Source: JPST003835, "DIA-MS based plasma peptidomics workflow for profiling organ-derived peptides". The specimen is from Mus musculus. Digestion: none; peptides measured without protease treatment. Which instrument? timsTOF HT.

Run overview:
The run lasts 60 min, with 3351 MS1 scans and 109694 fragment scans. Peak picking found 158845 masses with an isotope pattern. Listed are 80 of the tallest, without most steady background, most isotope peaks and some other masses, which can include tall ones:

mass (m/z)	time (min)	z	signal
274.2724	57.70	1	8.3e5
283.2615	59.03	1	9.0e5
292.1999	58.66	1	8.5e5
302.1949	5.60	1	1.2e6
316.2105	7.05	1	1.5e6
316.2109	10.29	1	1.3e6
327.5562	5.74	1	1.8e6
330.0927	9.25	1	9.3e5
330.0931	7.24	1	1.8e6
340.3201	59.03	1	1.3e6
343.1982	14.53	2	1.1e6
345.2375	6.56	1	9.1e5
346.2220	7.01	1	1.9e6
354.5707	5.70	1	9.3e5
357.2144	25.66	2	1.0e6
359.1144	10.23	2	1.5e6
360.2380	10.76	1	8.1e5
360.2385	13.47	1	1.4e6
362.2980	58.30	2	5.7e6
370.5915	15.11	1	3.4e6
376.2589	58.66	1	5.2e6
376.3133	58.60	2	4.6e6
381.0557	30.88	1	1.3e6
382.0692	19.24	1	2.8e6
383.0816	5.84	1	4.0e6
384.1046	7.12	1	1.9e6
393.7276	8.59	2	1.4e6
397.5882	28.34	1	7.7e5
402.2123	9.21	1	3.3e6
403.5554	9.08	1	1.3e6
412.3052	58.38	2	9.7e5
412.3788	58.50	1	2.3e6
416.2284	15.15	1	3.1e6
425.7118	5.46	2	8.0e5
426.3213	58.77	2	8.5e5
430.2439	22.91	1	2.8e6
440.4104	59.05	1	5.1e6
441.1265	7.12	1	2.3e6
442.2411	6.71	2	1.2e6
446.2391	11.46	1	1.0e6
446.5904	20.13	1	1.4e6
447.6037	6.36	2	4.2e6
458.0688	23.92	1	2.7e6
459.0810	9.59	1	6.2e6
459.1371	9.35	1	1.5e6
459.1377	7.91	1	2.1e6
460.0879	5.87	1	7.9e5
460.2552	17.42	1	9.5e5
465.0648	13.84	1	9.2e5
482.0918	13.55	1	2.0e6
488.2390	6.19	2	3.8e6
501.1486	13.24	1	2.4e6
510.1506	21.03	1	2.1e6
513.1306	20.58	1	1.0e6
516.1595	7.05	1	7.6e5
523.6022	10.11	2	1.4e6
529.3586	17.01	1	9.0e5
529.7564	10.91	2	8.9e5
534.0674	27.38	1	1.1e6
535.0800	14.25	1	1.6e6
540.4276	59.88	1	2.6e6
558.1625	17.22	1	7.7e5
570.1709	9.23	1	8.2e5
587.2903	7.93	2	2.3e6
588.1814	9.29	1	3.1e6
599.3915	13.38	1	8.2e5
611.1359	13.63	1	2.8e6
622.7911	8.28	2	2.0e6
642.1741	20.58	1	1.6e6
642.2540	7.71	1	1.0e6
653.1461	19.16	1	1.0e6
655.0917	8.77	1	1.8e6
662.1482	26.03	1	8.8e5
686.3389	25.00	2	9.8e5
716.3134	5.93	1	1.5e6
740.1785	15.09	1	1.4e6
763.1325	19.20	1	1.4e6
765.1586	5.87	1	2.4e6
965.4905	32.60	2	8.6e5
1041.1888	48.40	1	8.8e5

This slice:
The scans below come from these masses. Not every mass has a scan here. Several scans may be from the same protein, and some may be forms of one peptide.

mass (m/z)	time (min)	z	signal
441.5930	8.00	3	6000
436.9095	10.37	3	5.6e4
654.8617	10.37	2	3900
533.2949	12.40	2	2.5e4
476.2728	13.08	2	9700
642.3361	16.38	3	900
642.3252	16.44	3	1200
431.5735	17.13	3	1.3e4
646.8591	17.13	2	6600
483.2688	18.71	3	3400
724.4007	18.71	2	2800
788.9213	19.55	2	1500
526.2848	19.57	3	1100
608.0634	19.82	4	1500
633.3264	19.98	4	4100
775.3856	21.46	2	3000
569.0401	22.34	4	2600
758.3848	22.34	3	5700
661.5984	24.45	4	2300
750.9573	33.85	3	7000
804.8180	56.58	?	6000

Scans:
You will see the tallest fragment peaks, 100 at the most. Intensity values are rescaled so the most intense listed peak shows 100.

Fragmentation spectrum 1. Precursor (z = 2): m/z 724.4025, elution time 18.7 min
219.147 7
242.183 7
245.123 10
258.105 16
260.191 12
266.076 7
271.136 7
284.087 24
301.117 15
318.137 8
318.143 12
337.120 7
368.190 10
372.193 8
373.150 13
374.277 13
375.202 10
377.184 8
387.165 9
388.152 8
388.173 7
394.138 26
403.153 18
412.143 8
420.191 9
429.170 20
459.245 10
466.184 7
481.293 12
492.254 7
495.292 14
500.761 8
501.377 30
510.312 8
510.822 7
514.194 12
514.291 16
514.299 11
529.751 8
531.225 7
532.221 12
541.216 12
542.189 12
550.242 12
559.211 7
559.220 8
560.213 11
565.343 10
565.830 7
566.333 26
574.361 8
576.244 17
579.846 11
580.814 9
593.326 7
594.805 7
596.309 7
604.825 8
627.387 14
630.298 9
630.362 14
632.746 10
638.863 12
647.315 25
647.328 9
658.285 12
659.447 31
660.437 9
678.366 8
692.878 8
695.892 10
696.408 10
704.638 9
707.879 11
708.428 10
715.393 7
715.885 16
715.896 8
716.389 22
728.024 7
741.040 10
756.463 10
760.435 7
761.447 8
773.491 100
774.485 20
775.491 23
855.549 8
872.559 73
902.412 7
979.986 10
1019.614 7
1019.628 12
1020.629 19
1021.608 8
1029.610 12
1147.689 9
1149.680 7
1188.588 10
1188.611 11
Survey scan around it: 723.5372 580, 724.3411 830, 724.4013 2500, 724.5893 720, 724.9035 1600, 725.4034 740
What it could be: {"GNEQFVNSAKIIK": "confident"}
Source protein: Trypsin-4 (Try4, Q9R0T7) (or a close relative)
Labelled peaks:
m/z 501.377: y4
m/z 659.447: y6
m/z 773.491: y7
m/z 872.559: y8
m/z 1019.628: y9
m/z 510.312: y9^2
m/z 1147.689: y10
m/z 638.863: y11^2
m/z 695.892: y12^2
m/z 301.117: b3
m/z 429.170: b4
m/z 576.244: b5
m/z 1188.611: b11
m/z 594.805: b11^2
m/z 756.463: y7-NH3
m/z 565.343: y10-H2O^2
m/z 565.830: y10-NH3^2
m/z 630.362: y11-NH3^2
m/z 284.087: b3-NH3
m/z 412.143: b4-NH3
m/z 559.211: b5-NH3
m/z 658.285: b6-NH3
m/z 529.751: b10-NH3^2
m/z 715.393: p-H2O^2
m/z 715.885: p-NH3^2
m/z 375.202: internal QFV
m/z 715.896: p-H2O^2 13C
m/z 716.389: p-NH3^2 13C

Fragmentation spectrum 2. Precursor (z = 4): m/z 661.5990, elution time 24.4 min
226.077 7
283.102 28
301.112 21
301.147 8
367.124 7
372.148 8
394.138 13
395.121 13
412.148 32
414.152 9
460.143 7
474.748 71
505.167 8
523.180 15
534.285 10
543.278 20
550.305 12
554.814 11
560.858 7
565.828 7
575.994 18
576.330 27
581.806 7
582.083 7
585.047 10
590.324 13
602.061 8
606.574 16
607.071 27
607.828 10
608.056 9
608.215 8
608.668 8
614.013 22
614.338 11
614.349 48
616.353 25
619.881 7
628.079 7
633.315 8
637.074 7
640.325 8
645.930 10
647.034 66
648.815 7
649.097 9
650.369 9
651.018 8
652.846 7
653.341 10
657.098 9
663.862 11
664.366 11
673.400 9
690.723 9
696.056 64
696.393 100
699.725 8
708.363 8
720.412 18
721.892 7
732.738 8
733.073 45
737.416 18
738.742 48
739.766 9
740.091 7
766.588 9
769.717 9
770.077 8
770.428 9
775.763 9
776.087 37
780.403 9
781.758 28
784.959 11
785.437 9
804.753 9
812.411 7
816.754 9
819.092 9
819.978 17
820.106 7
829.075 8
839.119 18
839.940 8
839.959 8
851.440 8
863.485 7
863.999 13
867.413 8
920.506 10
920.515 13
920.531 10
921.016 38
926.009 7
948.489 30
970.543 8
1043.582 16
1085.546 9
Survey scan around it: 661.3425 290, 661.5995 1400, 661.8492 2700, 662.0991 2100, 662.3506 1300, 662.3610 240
What it could be: {"EGNEQFVNSAKIIKHPNFNSRTL": "confident"}
Source protein: Trypsin-4 (Try4, Q9R0T7) (or a close relative)
Labelled peaks:
m/z 590.324: y5
m/z 851.440: y7
m/z 948.489: y8
m/z 474.748: y8^2
m/z 1085.546: y9
m/z 543.278: y9^2
m/z 663.862: y11^2
m/z 720.412: y12^2
m/z 819.978: y14^2
m/z 863.485: y15^2
m/z 575.994: y15^3
m/z 920.515: y16^2
m/z 614.013: y16^3
m/z 647.034: y17^3
m/z 1043.582: y18^2
m/z 696.056: y18^3
m/z 738.742: y19^3
m/z 781.758: y20^3
m/z 301.112: b3
m/z 283.102: b3-H2O
m/z 412.148: b4-H2O
m/z 839.940: b15-NH3^2
m/z 657.098: p-H2O^4
m/z 372.148: internal NEQ
m/z 576.330: y15^3 13C
m/z 614.349: y16^3 13C
m/z 664.366: y11^2 13C
m/z 696.393: y18^3 13C

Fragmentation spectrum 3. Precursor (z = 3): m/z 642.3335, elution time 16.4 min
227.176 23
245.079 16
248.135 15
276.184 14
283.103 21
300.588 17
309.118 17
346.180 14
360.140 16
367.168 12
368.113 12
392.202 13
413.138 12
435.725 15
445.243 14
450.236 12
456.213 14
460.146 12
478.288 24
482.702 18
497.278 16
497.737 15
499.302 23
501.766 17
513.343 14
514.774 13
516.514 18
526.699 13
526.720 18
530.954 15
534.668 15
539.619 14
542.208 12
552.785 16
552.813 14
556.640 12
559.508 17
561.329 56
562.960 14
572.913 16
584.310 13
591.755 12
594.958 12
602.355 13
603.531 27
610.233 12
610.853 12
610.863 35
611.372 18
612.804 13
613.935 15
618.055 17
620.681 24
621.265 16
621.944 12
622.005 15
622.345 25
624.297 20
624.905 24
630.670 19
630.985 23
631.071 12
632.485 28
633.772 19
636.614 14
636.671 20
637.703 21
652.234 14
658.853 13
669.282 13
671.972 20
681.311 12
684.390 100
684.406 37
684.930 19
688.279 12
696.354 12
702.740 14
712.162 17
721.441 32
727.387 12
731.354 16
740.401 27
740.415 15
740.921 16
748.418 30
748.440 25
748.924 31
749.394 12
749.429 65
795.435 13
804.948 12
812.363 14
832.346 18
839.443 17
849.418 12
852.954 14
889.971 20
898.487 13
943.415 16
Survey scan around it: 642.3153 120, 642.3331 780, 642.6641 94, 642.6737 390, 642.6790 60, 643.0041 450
What it could be: {"EGNEQFVNSAKIIKHPN": "confident"}
Source protein: Trypsin-4 (Try4, Q9R0T7) (or a close relative)
Labelled peaks:
m/z 367.168: y3
m/z 248.135: y4^2
m/z 721.441: y6
m/z 561.329: y10^2
m/z 610.863: y11^2
m/z 684.390: y12^2
m/z 748.418: y13^2
m/z 898.487: y16^2
m/z 552.813: y10-NH3^2
m/z 602.355: y11-NH3^2
m/z 889.971: y16-NH3^2
m/z 283.103: b3-H2O
m/z 413.138: b4-NH3
m/z 839.443: b15-H2O^2
m/z 748.924: y13^2 13C

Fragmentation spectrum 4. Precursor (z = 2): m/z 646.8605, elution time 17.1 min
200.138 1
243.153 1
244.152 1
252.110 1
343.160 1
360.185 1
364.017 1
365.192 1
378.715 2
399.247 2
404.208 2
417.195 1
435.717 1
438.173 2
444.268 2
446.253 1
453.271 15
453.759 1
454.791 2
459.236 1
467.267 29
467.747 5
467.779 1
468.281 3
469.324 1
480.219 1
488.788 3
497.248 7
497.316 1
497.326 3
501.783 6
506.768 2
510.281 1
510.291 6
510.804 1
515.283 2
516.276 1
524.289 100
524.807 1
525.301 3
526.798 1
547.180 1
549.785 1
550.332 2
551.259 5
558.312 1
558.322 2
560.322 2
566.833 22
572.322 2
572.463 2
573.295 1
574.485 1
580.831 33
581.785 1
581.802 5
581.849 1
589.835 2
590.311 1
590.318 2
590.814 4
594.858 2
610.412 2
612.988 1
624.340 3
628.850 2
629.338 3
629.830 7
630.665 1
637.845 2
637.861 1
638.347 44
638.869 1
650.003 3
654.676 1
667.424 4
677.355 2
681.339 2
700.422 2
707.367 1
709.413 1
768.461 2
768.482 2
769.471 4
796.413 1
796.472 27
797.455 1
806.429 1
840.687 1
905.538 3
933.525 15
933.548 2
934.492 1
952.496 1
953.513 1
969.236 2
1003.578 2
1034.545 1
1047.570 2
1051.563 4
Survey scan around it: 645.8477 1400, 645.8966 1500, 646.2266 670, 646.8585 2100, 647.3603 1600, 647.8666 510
What it could be: {"IQVRLGEHNIN": "confident"}
Source protein: Trypsin-4 (Try4, Q9R0T7) (or a close relative)
Labelled peaks:
m/z 360.185: y3
m/z 497.248: y4
m/z 952.496: y8
m/z 1051.563: y9
m/z 590.318: y10^2
m/z 497.316: b4
m/z 610.412: b5
m/z 667.424: b6
m/z 796.472: b7
m/z 933.525: b8
m/z 467.267: b8^2
m/z 1047.570: b9
m/z 524.289: b9^2
m/z 580.831: b10^2
m/z 343.160: y3-NH3
m/z 480.219: y4-NH3
m/z 934.492: y8-H2O
m/z 467.747: y8-H2O^2
m/z 1034.545: y9-NH3
m/z 581.802: y10-NH3^2
m/z 515.283: b9-H2O^2
m/z 572.322: b10-NH3^2
m/z 469.324: a4
m/z 905.538: a8
m/z 637.845: p-H2O^2
m/z 638.347: p-NH3^2
m/z 252.110: internal HN
m/z 365.192: internal HNI
m/z 438.173: internal GEHN

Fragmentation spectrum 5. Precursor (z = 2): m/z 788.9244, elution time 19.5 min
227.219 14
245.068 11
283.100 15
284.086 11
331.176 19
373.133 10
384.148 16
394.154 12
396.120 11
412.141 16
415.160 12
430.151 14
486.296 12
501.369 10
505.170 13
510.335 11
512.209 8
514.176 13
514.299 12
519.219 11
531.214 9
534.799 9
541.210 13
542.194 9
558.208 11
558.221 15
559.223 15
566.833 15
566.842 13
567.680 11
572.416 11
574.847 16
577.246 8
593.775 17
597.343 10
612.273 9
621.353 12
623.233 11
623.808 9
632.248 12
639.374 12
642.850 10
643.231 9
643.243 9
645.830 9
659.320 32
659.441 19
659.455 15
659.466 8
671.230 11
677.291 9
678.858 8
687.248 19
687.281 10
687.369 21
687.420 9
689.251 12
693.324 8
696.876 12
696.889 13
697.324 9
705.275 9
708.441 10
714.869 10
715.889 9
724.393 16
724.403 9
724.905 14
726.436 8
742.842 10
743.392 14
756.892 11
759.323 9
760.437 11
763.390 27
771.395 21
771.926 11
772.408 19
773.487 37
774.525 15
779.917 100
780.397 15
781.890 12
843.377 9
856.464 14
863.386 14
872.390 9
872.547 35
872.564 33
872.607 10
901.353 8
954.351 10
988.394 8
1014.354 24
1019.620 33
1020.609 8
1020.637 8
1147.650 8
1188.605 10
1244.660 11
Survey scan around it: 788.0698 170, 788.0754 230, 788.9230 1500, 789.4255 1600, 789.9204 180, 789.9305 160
Compared with scan 1, this peptide measures about 129.04 Da heavier. Shared peaks include scan 1's y4, y6, y7, y8 and y9. Shifted by that mass, divided by the ion's charge: scan 1's b3 to 430.151 (b4 here), b4 to 558.221 (b5 here), b5 to 705.275 (b6 here), b11^2 to 659.320 (b12^2 here).
What it could be: {"EGNEQFVNSAKIIK": "confident"}
Source protein: Trypsin-4 (Try4, Q9R0T7) (or a close relative)
Labelled peaks:
m/z 501.369: y4
m/z 572.416: y5
m/z 659.441: y6
m/z 773.487: y7
m/z 872.564: y8
m/z 1019.620: y9
m/z 724.403: y13^2
m/z 430.151: b4
m/z 558.221: b5
m/z 705.275: b6
m/z 659.320: b12^2
m/z 687.369: y12-NH3^2
m/z 715.889: y13-NH3^2
m/z 283.100: b3-H2O
m/z 284.086: b3-NH3
m/z 412.141: b4-H2O
m/z 687.281: b6-H2O
m/z 901.353: b8-NH3
m/z 988.394: b9-NH3
m/z 593.775: b11-H2O^2
m/z 779.917: p-H2O^2
m/z 780.397: p-NH3^2
m/z 519.219: internal NEQF
m/z 724.905: y13^2 13C

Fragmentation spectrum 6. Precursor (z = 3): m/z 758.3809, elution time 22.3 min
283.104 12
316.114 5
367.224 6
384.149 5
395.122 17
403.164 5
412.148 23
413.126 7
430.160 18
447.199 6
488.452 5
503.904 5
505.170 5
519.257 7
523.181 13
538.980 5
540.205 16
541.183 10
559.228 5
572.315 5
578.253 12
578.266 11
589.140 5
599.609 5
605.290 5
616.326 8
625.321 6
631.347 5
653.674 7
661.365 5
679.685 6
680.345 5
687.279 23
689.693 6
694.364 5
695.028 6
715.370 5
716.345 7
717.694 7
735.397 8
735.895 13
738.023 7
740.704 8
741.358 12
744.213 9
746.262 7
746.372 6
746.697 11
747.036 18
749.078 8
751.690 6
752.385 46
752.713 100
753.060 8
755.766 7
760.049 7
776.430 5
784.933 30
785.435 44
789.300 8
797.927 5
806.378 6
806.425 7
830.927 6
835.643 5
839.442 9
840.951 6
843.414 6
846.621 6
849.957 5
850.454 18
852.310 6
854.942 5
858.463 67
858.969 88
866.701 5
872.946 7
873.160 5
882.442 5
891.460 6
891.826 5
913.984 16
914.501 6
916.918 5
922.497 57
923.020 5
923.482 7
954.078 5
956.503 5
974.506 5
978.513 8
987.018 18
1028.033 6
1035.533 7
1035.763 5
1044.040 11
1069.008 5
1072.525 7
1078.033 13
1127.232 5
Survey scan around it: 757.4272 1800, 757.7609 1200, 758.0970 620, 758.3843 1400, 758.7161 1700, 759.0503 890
Relative to scan 3, this peptide measures about 348.14 Da heavier. Moved by the same mass, divided by the ion's charge: scan 3's y10^2 to 735.397 (y13^2 here), y11^2 to 784.933 (y14^2 here), y12^2 to 858.463 (y15^2 here), y13^2 to 922.497 (y16^2 here).
What it could be: {"EGNEQFVNSAKIIKHPNFNS": "fairly confident"}
Source protein: Trypsin-4 (Try4, Q9R0T7) (or a close relative)
Labelled peaks:
m/z 578.253: y5
m/z 843.414: y7
m/z 956.503: y8
m/z 735.397: y13^2
m/z 784.933: y14^2
m/z 858.463: y15^2
m/z 922.497: y16^2
m/z 987.018: y17^2
m/z 1044.040: y18^2
m/z 715.370: y19^3
m/z 430.160: b4
m/z 849.957: y15-NH3^2
m/z 913.984: y16-NH3^2
m/z 978.513: y17-NH3^2
m/z 1035.533: y18-NH3^2
m/z 283.104: b3-H2O
m/z 412.148: b4-H2O
m/z 540.205: b5-H2O
m/z 687.279: b6-H2O
m/z 839.442: b15-H2O^2
m/z 752.385: p-H2O^3
m/z 752.713: p-NH3^3
m/z 735.895: y13^2 13C
m/z 785.435: y14^2 13C
m/z 858.969: y15^2 13C

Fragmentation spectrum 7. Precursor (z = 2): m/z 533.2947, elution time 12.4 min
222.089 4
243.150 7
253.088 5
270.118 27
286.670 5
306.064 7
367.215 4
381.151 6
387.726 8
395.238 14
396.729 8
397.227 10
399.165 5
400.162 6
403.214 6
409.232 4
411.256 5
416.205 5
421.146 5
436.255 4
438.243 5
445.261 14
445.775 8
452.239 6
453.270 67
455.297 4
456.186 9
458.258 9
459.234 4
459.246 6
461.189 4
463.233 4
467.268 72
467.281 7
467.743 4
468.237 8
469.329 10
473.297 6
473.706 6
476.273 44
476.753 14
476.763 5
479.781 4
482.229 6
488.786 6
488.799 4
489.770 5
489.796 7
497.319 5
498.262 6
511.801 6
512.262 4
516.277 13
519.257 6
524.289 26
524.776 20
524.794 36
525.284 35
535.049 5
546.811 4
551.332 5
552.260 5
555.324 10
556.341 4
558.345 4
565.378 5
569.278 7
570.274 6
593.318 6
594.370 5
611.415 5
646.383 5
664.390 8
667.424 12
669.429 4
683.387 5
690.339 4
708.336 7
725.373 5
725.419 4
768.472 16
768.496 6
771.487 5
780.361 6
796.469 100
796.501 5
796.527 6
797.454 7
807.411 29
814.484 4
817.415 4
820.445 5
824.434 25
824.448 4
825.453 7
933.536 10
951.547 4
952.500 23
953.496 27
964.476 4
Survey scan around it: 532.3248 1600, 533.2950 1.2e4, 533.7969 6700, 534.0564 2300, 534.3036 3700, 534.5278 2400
Compared with scan 4, this peptide measures about 227.13 Da lighter. Shared peaks include that scan's b4, b6, b7, b8 and b8^2. Moved by the same mass, divided by the ion's charge: that scan's y4 to 270.118 (y2 here), y8 to 725.373 (y6 here), y9 to 824.434 (y7 here), y10^2 to 476.753 (y8^2 here).
What it could be: {"IQVRLGEHN": "fairly confident", "LQVRLGEHN": "doubtful"}
Leucine and isoleucine cannot be told apart here.
Source protein: Trypsin-4 (Try4, Q9R0T7) (or a close relative)
Labelled peaks (best match):
m/z 270.118: y2
m/z 399.165: y3
m/z 456.186: y4
m/z 569.278: y5
m/z 725.373: y6
m/z 824.434: y7
m/z 952.500: y8
m/z 476.753: y8^2
m/z 497.319: b4
m/z 667.424: b6
m/z 796.469: b7
m/z 933.536: b8
m/z 467.268: b8^2
m/z 253.088: y2-NH3
m/z 381.151: y3-H2O
m/z 708.336: y6-NH3
m/z 807.411: y7-NH3
m/z 467.743: y8-H2O^2
m/z 468.237: y8-NH3^2
m/z 458.258: b8-H2O^2
m/z 469.329: a4
m/z 768.472: a7
m/z 524.289: p-H2O^2
m/z 524.776: p-NH3^2
m/z 953.496: y8 13C

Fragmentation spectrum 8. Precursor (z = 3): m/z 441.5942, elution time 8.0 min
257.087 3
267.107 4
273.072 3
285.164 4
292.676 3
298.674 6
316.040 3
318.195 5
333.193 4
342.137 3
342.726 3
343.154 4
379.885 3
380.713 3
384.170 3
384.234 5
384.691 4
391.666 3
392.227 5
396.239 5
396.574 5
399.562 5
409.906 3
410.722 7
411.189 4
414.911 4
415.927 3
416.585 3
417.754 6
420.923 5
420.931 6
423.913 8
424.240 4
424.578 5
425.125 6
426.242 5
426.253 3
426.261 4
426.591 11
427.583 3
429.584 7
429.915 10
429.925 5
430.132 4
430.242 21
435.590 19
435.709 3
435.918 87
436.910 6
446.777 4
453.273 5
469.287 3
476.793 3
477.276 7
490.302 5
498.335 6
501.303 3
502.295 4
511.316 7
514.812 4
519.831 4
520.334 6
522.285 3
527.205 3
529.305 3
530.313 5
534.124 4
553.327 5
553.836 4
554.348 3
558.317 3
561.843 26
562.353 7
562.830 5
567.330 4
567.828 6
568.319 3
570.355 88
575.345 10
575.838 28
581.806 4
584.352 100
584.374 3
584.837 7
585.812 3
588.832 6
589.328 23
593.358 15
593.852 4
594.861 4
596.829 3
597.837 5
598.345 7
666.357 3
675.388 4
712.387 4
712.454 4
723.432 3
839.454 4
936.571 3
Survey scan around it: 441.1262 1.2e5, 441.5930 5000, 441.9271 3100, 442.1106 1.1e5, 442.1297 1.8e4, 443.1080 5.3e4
What it could be: no confident match

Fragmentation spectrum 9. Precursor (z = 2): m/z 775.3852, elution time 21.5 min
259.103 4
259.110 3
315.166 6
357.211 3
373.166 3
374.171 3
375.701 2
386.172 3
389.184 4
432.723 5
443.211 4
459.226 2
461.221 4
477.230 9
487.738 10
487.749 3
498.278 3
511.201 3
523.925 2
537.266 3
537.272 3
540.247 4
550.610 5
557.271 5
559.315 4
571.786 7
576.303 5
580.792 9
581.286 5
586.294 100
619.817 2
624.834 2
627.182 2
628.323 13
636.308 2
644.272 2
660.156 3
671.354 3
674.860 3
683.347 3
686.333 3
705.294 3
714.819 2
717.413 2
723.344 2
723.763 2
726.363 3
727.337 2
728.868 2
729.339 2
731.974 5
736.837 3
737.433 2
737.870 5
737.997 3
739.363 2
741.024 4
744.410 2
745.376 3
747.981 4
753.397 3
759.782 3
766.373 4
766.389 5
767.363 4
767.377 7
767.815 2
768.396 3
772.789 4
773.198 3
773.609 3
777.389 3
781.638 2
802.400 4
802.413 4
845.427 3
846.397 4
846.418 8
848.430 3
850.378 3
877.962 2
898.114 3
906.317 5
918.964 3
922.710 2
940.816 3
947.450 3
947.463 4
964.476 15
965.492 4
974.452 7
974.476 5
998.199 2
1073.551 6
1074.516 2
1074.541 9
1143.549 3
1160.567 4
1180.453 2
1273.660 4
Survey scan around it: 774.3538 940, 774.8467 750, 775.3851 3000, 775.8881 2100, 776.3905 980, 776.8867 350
What it could be: {"RENSVPYQVSLNSG": "confident"}
Source protein: Trypsin-4 (Try4, Q9R0T7)
Labelled peaks:
m/z 477.230: y5
m/z 576.303: y6
m/z 964.476: y9
m/z 586.294: b5
m/z 683.347: b6
m/z 846.418: b7
m/z 974.476: b8
m/z 487.738: b8^2
m/z 1073.551: b9
m/z 537.272: b9^2
m/z 1160.567: b10
m/z 580.792: b10^2
m/z 1273.660: b11
m/z 737.870: b13^2
m/z 259.103: y3-H2O
m/z 373.166: y4-NH3
m/z 459.226: y5-H2O
m/z 947.450: y9-NH3
m/z 1143.549: b10-NH3
m/z 571.786: b10-H2O^2
m/z 628.323: b11-H2O^2
m/z 728.868: b13-H2O^2
m/z 766.373: p-H2O^2
m/z 315.166: internal QVS
m/z 389.184: internal PYQ

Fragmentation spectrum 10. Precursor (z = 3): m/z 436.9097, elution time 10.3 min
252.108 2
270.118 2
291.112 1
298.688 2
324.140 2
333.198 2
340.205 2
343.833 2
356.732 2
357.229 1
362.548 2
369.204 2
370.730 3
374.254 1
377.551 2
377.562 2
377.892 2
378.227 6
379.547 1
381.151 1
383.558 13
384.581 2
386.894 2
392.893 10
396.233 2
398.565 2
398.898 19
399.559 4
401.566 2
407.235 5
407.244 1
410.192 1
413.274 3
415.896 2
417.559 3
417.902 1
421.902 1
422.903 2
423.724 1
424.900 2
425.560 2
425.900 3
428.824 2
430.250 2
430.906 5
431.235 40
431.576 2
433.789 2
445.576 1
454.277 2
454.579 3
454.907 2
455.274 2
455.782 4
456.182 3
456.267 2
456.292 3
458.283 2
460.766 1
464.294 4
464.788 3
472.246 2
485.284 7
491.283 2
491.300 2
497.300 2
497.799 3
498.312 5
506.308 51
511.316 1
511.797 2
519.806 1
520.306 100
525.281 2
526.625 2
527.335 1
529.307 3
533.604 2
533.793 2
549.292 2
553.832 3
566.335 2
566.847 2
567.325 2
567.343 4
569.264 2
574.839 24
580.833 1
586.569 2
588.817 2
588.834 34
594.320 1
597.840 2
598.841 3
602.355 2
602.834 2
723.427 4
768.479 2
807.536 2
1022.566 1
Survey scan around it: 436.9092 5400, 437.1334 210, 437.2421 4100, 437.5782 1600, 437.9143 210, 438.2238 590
Compared with scan 7, the neutral mass is about 243.13 Da heavier. Recurring here: scan 7's y2 and y4. Moved by the same mass, divided by the ion's charge: scan 7's b8^2 to 588.834 (b10^2 here).
What it could be: {"SRIQVRLGEHN": "confident"}
Source protein: Trypsin-4 (Try4, Q9R0T7)
Labelled peaks:
m/z 270.118: y2
m/z 456.182: y4
m/z 569.264: y5
m/z 357.229: b3
m/z 485.284: b4
m/z 370.730: b6^2
m/z 455.782: b8^2
m/z 520.306: b9^2
m/z 588.834: b10^2
m/z 252.108: y2-H2O
m/z 381.151: y3-H2O
m/z 602.834: y10-NH3^2
m/z 340.205: b3-NH3
m/z 566.335: b5-H2O
m/z 567.325: b5-NH3
m/z 723.427: b6-NH3
m/z 1022.566: b9-NH3
m/z 511.797: b9-NH3^2
m/z 430.906: p-H2O^3
m/z 431.235: p-NH3^3

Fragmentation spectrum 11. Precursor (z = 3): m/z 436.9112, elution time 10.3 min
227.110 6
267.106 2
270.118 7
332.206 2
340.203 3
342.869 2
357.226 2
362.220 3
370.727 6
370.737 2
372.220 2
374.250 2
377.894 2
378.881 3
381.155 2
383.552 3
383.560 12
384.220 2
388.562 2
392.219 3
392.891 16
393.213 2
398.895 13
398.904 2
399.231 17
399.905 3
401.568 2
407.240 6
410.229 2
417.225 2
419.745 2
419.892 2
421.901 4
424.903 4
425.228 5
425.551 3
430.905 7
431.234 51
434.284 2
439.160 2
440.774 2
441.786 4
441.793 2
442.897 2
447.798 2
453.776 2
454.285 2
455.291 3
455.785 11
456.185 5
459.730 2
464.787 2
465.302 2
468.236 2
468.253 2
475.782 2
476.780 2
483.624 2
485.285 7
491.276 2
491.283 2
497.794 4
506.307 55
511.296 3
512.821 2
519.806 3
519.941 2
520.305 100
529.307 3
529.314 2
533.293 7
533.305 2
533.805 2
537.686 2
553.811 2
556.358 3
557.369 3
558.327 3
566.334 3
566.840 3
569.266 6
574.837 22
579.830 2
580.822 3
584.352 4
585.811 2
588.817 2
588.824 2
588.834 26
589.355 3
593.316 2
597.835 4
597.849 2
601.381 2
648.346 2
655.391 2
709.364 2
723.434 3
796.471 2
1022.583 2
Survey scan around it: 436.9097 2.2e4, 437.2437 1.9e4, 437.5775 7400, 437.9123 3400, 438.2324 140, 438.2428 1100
Same precursor as scan 10 and at about the same time. The peaks in common include scan 10's b4, b6^2, b8^2, b9^2, b10^2, y2, y4 and y5.
What it could be: {"SRIQVRLGEHN": "confident"}
Source protein: Trypsin-4 (Try4, Q9R0T7)
Labelled peaks:
m/z 270.118: y2
m/z 456.185: y4
m/z 569.266: y5
m/z 533.293: y9^2
m/z 357.226: b3
m/z 485.285: b4
m/z 584.352: b5
m/z 370.727: b6^2
m/z 455.785: b8^2
m/z 520.305: b9^2
m/z 588.834: b10^2
m/z 381.155: y3-H2O
m/z 439.160: y4-NH3
m/z 468.236: y8-NH3^2
m/z 227.110: b2-NH3
m/z 340.203: b3-NH3
m/z 468.253: b4-NH3
m/z 566.334: b5-H2O
m/z 723.434: b6-NH3
m/z 362.220: b6-NH3^2
m/z 1022.583: b9-NH3
m/z 511.296: b9-H2O^2
m/z 579.830: b10-H2O^2
m/z 556.358: a5
m/z 430.905: p-H2O^3
m/z 431.234: p-NH3^3

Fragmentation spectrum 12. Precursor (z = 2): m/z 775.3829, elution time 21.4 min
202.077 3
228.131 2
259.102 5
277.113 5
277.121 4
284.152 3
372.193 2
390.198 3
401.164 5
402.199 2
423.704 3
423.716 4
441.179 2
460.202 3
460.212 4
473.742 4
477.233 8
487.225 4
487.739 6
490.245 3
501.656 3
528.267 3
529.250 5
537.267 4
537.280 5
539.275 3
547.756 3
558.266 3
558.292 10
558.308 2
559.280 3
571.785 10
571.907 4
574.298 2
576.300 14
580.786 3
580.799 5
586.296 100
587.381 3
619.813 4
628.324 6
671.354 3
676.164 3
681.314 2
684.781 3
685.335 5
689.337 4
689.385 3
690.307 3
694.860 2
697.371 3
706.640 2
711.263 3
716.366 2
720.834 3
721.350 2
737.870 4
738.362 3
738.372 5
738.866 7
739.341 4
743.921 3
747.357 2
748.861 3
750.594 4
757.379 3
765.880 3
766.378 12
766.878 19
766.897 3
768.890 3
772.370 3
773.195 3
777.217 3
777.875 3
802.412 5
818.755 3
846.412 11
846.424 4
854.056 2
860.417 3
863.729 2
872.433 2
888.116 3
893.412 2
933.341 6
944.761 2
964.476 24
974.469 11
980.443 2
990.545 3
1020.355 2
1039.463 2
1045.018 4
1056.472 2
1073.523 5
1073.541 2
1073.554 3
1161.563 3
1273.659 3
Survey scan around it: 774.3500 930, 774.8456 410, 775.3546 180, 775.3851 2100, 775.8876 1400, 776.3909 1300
Same precursor as scan 9 and at about the same time. The peaks in common include scan 9's b9, b9^2, b10^2, b11, b13^2, y5, y6 and y9.
What it could be: {"RENSVPYQVSLNSG": "confident"}
Source protein: Trypsin-4 (Try4, Q9R0T7)
Labelled peaks:
m/z 277.113: y3
m/z 390.198: y4
m/z 477.233: y5
m/z 576.300: y6
m/z 964.476: y9
m/z 487.225: b4
m/z 586.296: b5
m/z 846.412: b7
m/z 423.704: b7^2
m/z 974.469: b8
m/z 487.739: b8^2
m/z 1073.541: b9
m/z 537.267: b9^2
m/z 580.786: b10^2
m/z 1273.659: b11
m/z 737.870: b13^2
m/z 259.102: y3-H2O
m/z 460.202: y5-NH3
m/z 558.292: y6-H2O
m/z 559.280: y6-NH3
m/z 528.267: b9-H2O^2
m/z 571.785: b10-H2O^2
m/z 628.324: b11-H2O^2
m/z 766.378: p-H2O^2
m/z 766.878: p-NH3^2
m/z 402.199: internal SLNS
m/z 738.372: b13^2 13C
m/z 738.866: b13^2 13C2

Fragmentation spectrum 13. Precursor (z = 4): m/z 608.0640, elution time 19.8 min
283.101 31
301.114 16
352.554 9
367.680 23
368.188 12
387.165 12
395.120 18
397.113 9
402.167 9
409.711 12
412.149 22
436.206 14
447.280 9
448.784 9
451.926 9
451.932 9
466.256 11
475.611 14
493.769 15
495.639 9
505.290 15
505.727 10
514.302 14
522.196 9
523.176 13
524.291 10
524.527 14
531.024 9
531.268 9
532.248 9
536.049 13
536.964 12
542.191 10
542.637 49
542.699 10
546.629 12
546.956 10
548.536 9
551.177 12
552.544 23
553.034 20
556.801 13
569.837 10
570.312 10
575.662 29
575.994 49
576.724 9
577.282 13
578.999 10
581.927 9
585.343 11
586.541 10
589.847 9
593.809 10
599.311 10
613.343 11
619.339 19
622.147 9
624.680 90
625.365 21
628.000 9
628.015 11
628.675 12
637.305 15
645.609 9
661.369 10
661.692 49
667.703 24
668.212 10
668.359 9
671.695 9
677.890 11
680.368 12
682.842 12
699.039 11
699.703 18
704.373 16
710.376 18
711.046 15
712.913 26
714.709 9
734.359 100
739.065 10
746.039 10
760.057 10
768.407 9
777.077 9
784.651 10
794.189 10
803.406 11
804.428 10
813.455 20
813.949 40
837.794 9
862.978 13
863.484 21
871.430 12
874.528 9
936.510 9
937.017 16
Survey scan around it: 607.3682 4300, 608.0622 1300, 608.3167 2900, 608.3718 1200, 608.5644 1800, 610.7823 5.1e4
Compared with scan 6, this peptide measures about 156.11 Da heavier. Moved by the same mass, divided by the ion's charge: that scan's y5 to 734.359 (y6 here), y13^2 to 813.455 (y14^2 here), y14^2 to 862.978 (y15^2 here), y15^2 to 936.510 (y16^2 here).
What it could be: {"EGNEQFVNSAKIIKHPNFNSR": "confident"}
Source protein: Trypsin-4 (Try4, Q9R0T7) (or a close relative)
Labelled peaks:
m/z 637.305: y5
m/z 734.359: y6
m/z 367.680: y6^2
m/z 871.430: y7
m/z 436.206: y7^2
m/z 556.801: y9^2
m/z 613.343: y10^2
m/z 451.932: y11^3
m/z 712.913: y12^2
m/z 475.611: y12^3
m/z 813.455: y14^2
m/z 542.637: y14^3
m/z 862.978: y15^2
m/z 575.662: y15^3
m/z 936.510: y16^2
m/z 624.680: y16^3
m/z 710.376: y18^3
m/z 301.114: b3
m/z 804.428: y14-H2O^2
m/z 283.101: b3-H2O
m/z 412.149: b4-H2O
m/z 575.994: y15^3 13C
m/z 863.484: y15^2 13C
m/z 937.017: y16^2 13C

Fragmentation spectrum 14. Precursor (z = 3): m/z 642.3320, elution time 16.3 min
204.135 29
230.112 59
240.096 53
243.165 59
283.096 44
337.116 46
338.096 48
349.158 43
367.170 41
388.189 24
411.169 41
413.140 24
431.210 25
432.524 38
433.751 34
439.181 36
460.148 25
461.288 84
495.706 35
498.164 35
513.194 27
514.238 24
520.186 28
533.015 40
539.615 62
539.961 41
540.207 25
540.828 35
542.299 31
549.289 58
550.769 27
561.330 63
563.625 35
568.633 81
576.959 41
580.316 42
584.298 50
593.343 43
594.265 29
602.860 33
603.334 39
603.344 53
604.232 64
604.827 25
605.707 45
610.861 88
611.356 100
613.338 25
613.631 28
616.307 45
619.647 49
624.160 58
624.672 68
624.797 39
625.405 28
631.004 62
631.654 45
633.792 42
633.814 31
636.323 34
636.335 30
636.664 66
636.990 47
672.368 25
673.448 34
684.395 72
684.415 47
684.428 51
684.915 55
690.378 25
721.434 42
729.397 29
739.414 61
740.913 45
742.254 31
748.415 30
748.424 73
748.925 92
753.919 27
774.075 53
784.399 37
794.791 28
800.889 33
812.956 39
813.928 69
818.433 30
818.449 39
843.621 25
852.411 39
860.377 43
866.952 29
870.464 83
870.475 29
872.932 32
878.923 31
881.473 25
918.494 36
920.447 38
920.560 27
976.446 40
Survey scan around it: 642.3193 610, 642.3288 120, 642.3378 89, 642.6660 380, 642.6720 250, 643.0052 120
Same precursor as scan 3 and at about the same time. Recurring here: that scan's y3, y6, y10^2, y11^2, y12^2 and y13^2.
What it could be: {"EGNEQFVNSAKIIKHPN": "confident"}
Source protein: Trypsin-4 (Try4, Q9R0T7) (or a close relative)
Labelled peaks:
m/z 230.112: y2
m/z 367.170: y3
m/z 721.434: y6
m/z 920.560: y8
m/z 561.330: y10^2
m/z 610.861: y11^2
m/z 684.395: y12^2
m/z 748.424: y13^2
m/z 812.956: y14^2
m/z 542.299: y14^3
m/z 580.316: y15^3
m/z 739.414: y13-H2O^2
m/z 540.207: b5-H2O
m/z 594.265: b11-NH3^2
m/z 636.335: p-H2O^3
m/z 636.664: p-NH3^3
m/z 748.925: y13^2 13C

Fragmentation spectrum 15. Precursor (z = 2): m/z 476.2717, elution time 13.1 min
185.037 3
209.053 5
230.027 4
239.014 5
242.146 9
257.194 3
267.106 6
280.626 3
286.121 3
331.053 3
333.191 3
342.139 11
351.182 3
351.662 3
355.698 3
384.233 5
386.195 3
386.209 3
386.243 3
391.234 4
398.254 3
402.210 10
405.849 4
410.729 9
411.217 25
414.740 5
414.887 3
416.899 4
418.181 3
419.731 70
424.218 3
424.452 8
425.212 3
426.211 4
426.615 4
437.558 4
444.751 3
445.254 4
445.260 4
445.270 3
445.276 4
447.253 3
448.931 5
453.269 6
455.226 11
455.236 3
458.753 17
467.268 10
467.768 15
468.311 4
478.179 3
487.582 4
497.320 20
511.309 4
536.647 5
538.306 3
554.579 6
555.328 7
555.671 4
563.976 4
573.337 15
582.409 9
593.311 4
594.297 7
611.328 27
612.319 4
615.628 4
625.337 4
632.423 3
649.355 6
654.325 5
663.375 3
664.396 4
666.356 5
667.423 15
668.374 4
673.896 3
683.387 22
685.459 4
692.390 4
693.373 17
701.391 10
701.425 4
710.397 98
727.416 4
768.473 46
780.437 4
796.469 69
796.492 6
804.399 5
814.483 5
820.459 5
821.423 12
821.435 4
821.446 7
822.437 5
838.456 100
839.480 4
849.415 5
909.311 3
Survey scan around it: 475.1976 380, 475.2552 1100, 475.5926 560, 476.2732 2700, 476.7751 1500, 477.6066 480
Against scan 7, this peptide measures about 114.05 Da lighter. The peaks in common include that scan's b4, b6 and b7. Shifted by that mass: that scan's y4 to 342.139 (y3 here), y5 to 455.226 (y4 here), y6 to 611.328 (y5 here), y7 to 710.397 (y6 here), y8 to 838.456 (y7 here).
What it could be: {"IQVRLGEH": "fairly confident", "LQVRLGEH": "doubtful"}
Leucine and isoleucine cannot be told apart here.
Source protein: Trypsin-4 (Try4, Q9R0T7) (or a close relative)
Labelled peaks (best match):
m/z 342.139: y3
m/z 455.226: y4
m/z 611.328: y5
m/z 710.397: y6
m/z 355.698: y6^2
m/z 838.456: y7
m/z 419.731: y7^2
m/z 242.146: b2
m/z 497.320: b4
m/z 667.423: b6
m/z 796.469: b7
m/z 267.106: y2-H2O
m/z 593.311: y5-H2O
m/z 594.297: y5-NH3
m/z 692.390: y6-H2O
m/z 693.373: y6-NH3
m/z 821.423: y7-NH3
m/z 410.729: y7-H2O^2
m/z 411.217: y7-NH3^2
m/z 768.473: a7
m/z 467.268: p-H2O^2
m/z 384.233: internal QVR

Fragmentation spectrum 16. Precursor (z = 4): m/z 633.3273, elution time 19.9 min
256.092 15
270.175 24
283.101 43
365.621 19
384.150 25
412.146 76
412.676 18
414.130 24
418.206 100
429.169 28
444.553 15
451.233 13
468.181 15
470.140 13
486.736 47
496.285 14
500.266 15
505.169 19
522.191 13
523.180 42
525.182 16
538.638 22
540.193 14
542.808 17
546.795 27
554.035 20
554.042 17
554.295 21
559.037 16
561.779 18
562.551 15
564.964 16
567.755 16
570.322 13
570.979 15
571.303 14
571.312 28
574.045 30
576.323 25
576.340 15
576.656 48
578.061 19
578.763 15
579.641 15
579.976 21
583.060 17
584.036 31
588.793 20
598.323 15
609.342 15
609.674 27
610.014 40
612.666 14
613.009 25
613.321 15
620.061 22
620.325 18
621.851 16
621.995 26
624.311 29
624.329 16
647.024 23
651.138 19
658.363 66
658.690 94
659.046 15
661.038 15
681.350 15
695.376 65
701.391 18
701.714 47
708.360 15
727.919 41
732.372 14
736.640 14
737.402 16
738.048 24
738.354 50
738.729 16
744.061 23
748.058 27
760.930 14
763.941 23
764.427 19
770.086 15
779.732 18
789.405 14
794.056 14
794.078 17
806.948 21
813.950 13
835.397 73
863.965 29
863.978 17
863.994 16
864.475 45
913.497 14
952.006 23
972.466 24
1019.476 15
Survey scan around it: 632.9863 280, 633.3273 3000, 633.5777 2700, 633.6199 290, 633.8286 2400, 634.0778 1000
Compared with scan 13, the neutral mass is about 101.05 Da heavier. Moved by the same mass, divided by the ion's charge: that scan's y5 to 738.354 (y6 here), y6 to 835.397 (y7 here), y6^2 to 418.206 (y7^2 here), y7 to 972.466 (y8 here), y7^2 to 486.736 (y8^2 here).
What it could be: {"EGNEQFVNSAKIIKHPNFNSRT": "fairly confident"}
Source protein: Trypsin-4 (Try4, Q9R0T7) (or a close relative)
Labelled peaks:
m/z 624.311: y5
m/z 738.354: y6
m/z 835.397: y7
m/z 418.206: y7^2
m/z 972.466: y8
m/z 486.736: y8^2
m/z 727.919: y12^2
m/z 806.948: y14^2
m/z 863.965: y15^2
m/z 576.323: y15^3
m/z 913.497: y16^2
m/z 609.342: y16^3
m/z 658.363: y17^3
m/z 744.061: y19^3
m/z 598.323: b16^3
m/z 283.101: b3-H2O
m/z 412.146: b4-H2O
m/z 576.656: y15^3 13C
m/z 609.674: y16^3 13C
m/z 610.014: y16^3 13C2

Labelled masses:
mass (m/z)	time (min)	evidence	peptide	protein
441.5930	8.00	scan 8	unlabelled	-
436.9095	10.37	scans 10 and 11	SRIQVRLGEHN	Try4
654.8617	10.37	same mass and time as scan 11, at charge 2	SRIQVRLGEHN	Try4
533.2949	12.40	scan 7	IQVRLGEHN	Try4 (or a close relative)
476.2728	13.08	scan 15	IQVRLGEH	Try4 (or a close relative)
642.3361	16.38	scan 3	EGNEQFVNSAKIIKHPN	Try4 (or a close relative)
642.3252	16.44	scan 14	EGNEQFVNSAKIIKHPN	Try4 (or a close relative)
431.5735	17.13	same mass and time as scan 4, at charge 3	IQVRLGEHNIN	Try4 (or a close relative)
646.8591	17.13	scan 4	IQVRLGEHNIN	Try4 (or a close relative)
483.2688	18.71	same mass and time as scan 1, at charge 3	GNEQFVNSAKIIK	Try4 (or a close relative)
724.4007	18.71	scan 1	GNEQFVNSAKIIK	Try4 (or a close relative)
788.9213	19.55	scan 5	EGNEQFVNSAKIIK	Try4 (or a close relative)
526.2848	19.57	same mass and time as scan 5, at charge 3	EGNEQFVNSAKIIK	Try4 (or a close relative)
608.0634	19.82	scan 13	EGNEQFVNSAKIIKHPNFNSR	Try4 (or a close relative)
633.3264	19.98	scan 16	EGNEQFVNSAKIIKHPNFNSRT	Try4 (or a close relative)
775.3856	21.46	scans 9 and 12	RENSVPYQVSLNSG	Try4
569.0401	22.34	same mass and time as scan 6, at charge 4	EGNEQFVNSAKIIKHPNFNS	Try4 (or a close relative)
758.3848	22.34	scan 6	EGNEQFVNSAKIIKHPNFNS	Try4 (or a close relative)
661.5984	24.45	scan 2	EGNEQFVNSAKIIKHPNFNSRTL	Try4 (or a close relative)
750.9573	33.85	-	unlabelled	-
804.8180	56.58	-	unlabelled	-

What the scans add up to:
- Scans 1, 2, 3, 4, 5, 6, 7, 9, 10, 11, 12, 13, 14, 15 and 16: 12 peptides of Trypsin-4 (Try4, Q9R0T7). These scans cover residues 31-44, 67-79 and 82-104 of its 246 residues. 10 of the peptides could also come from a close relative.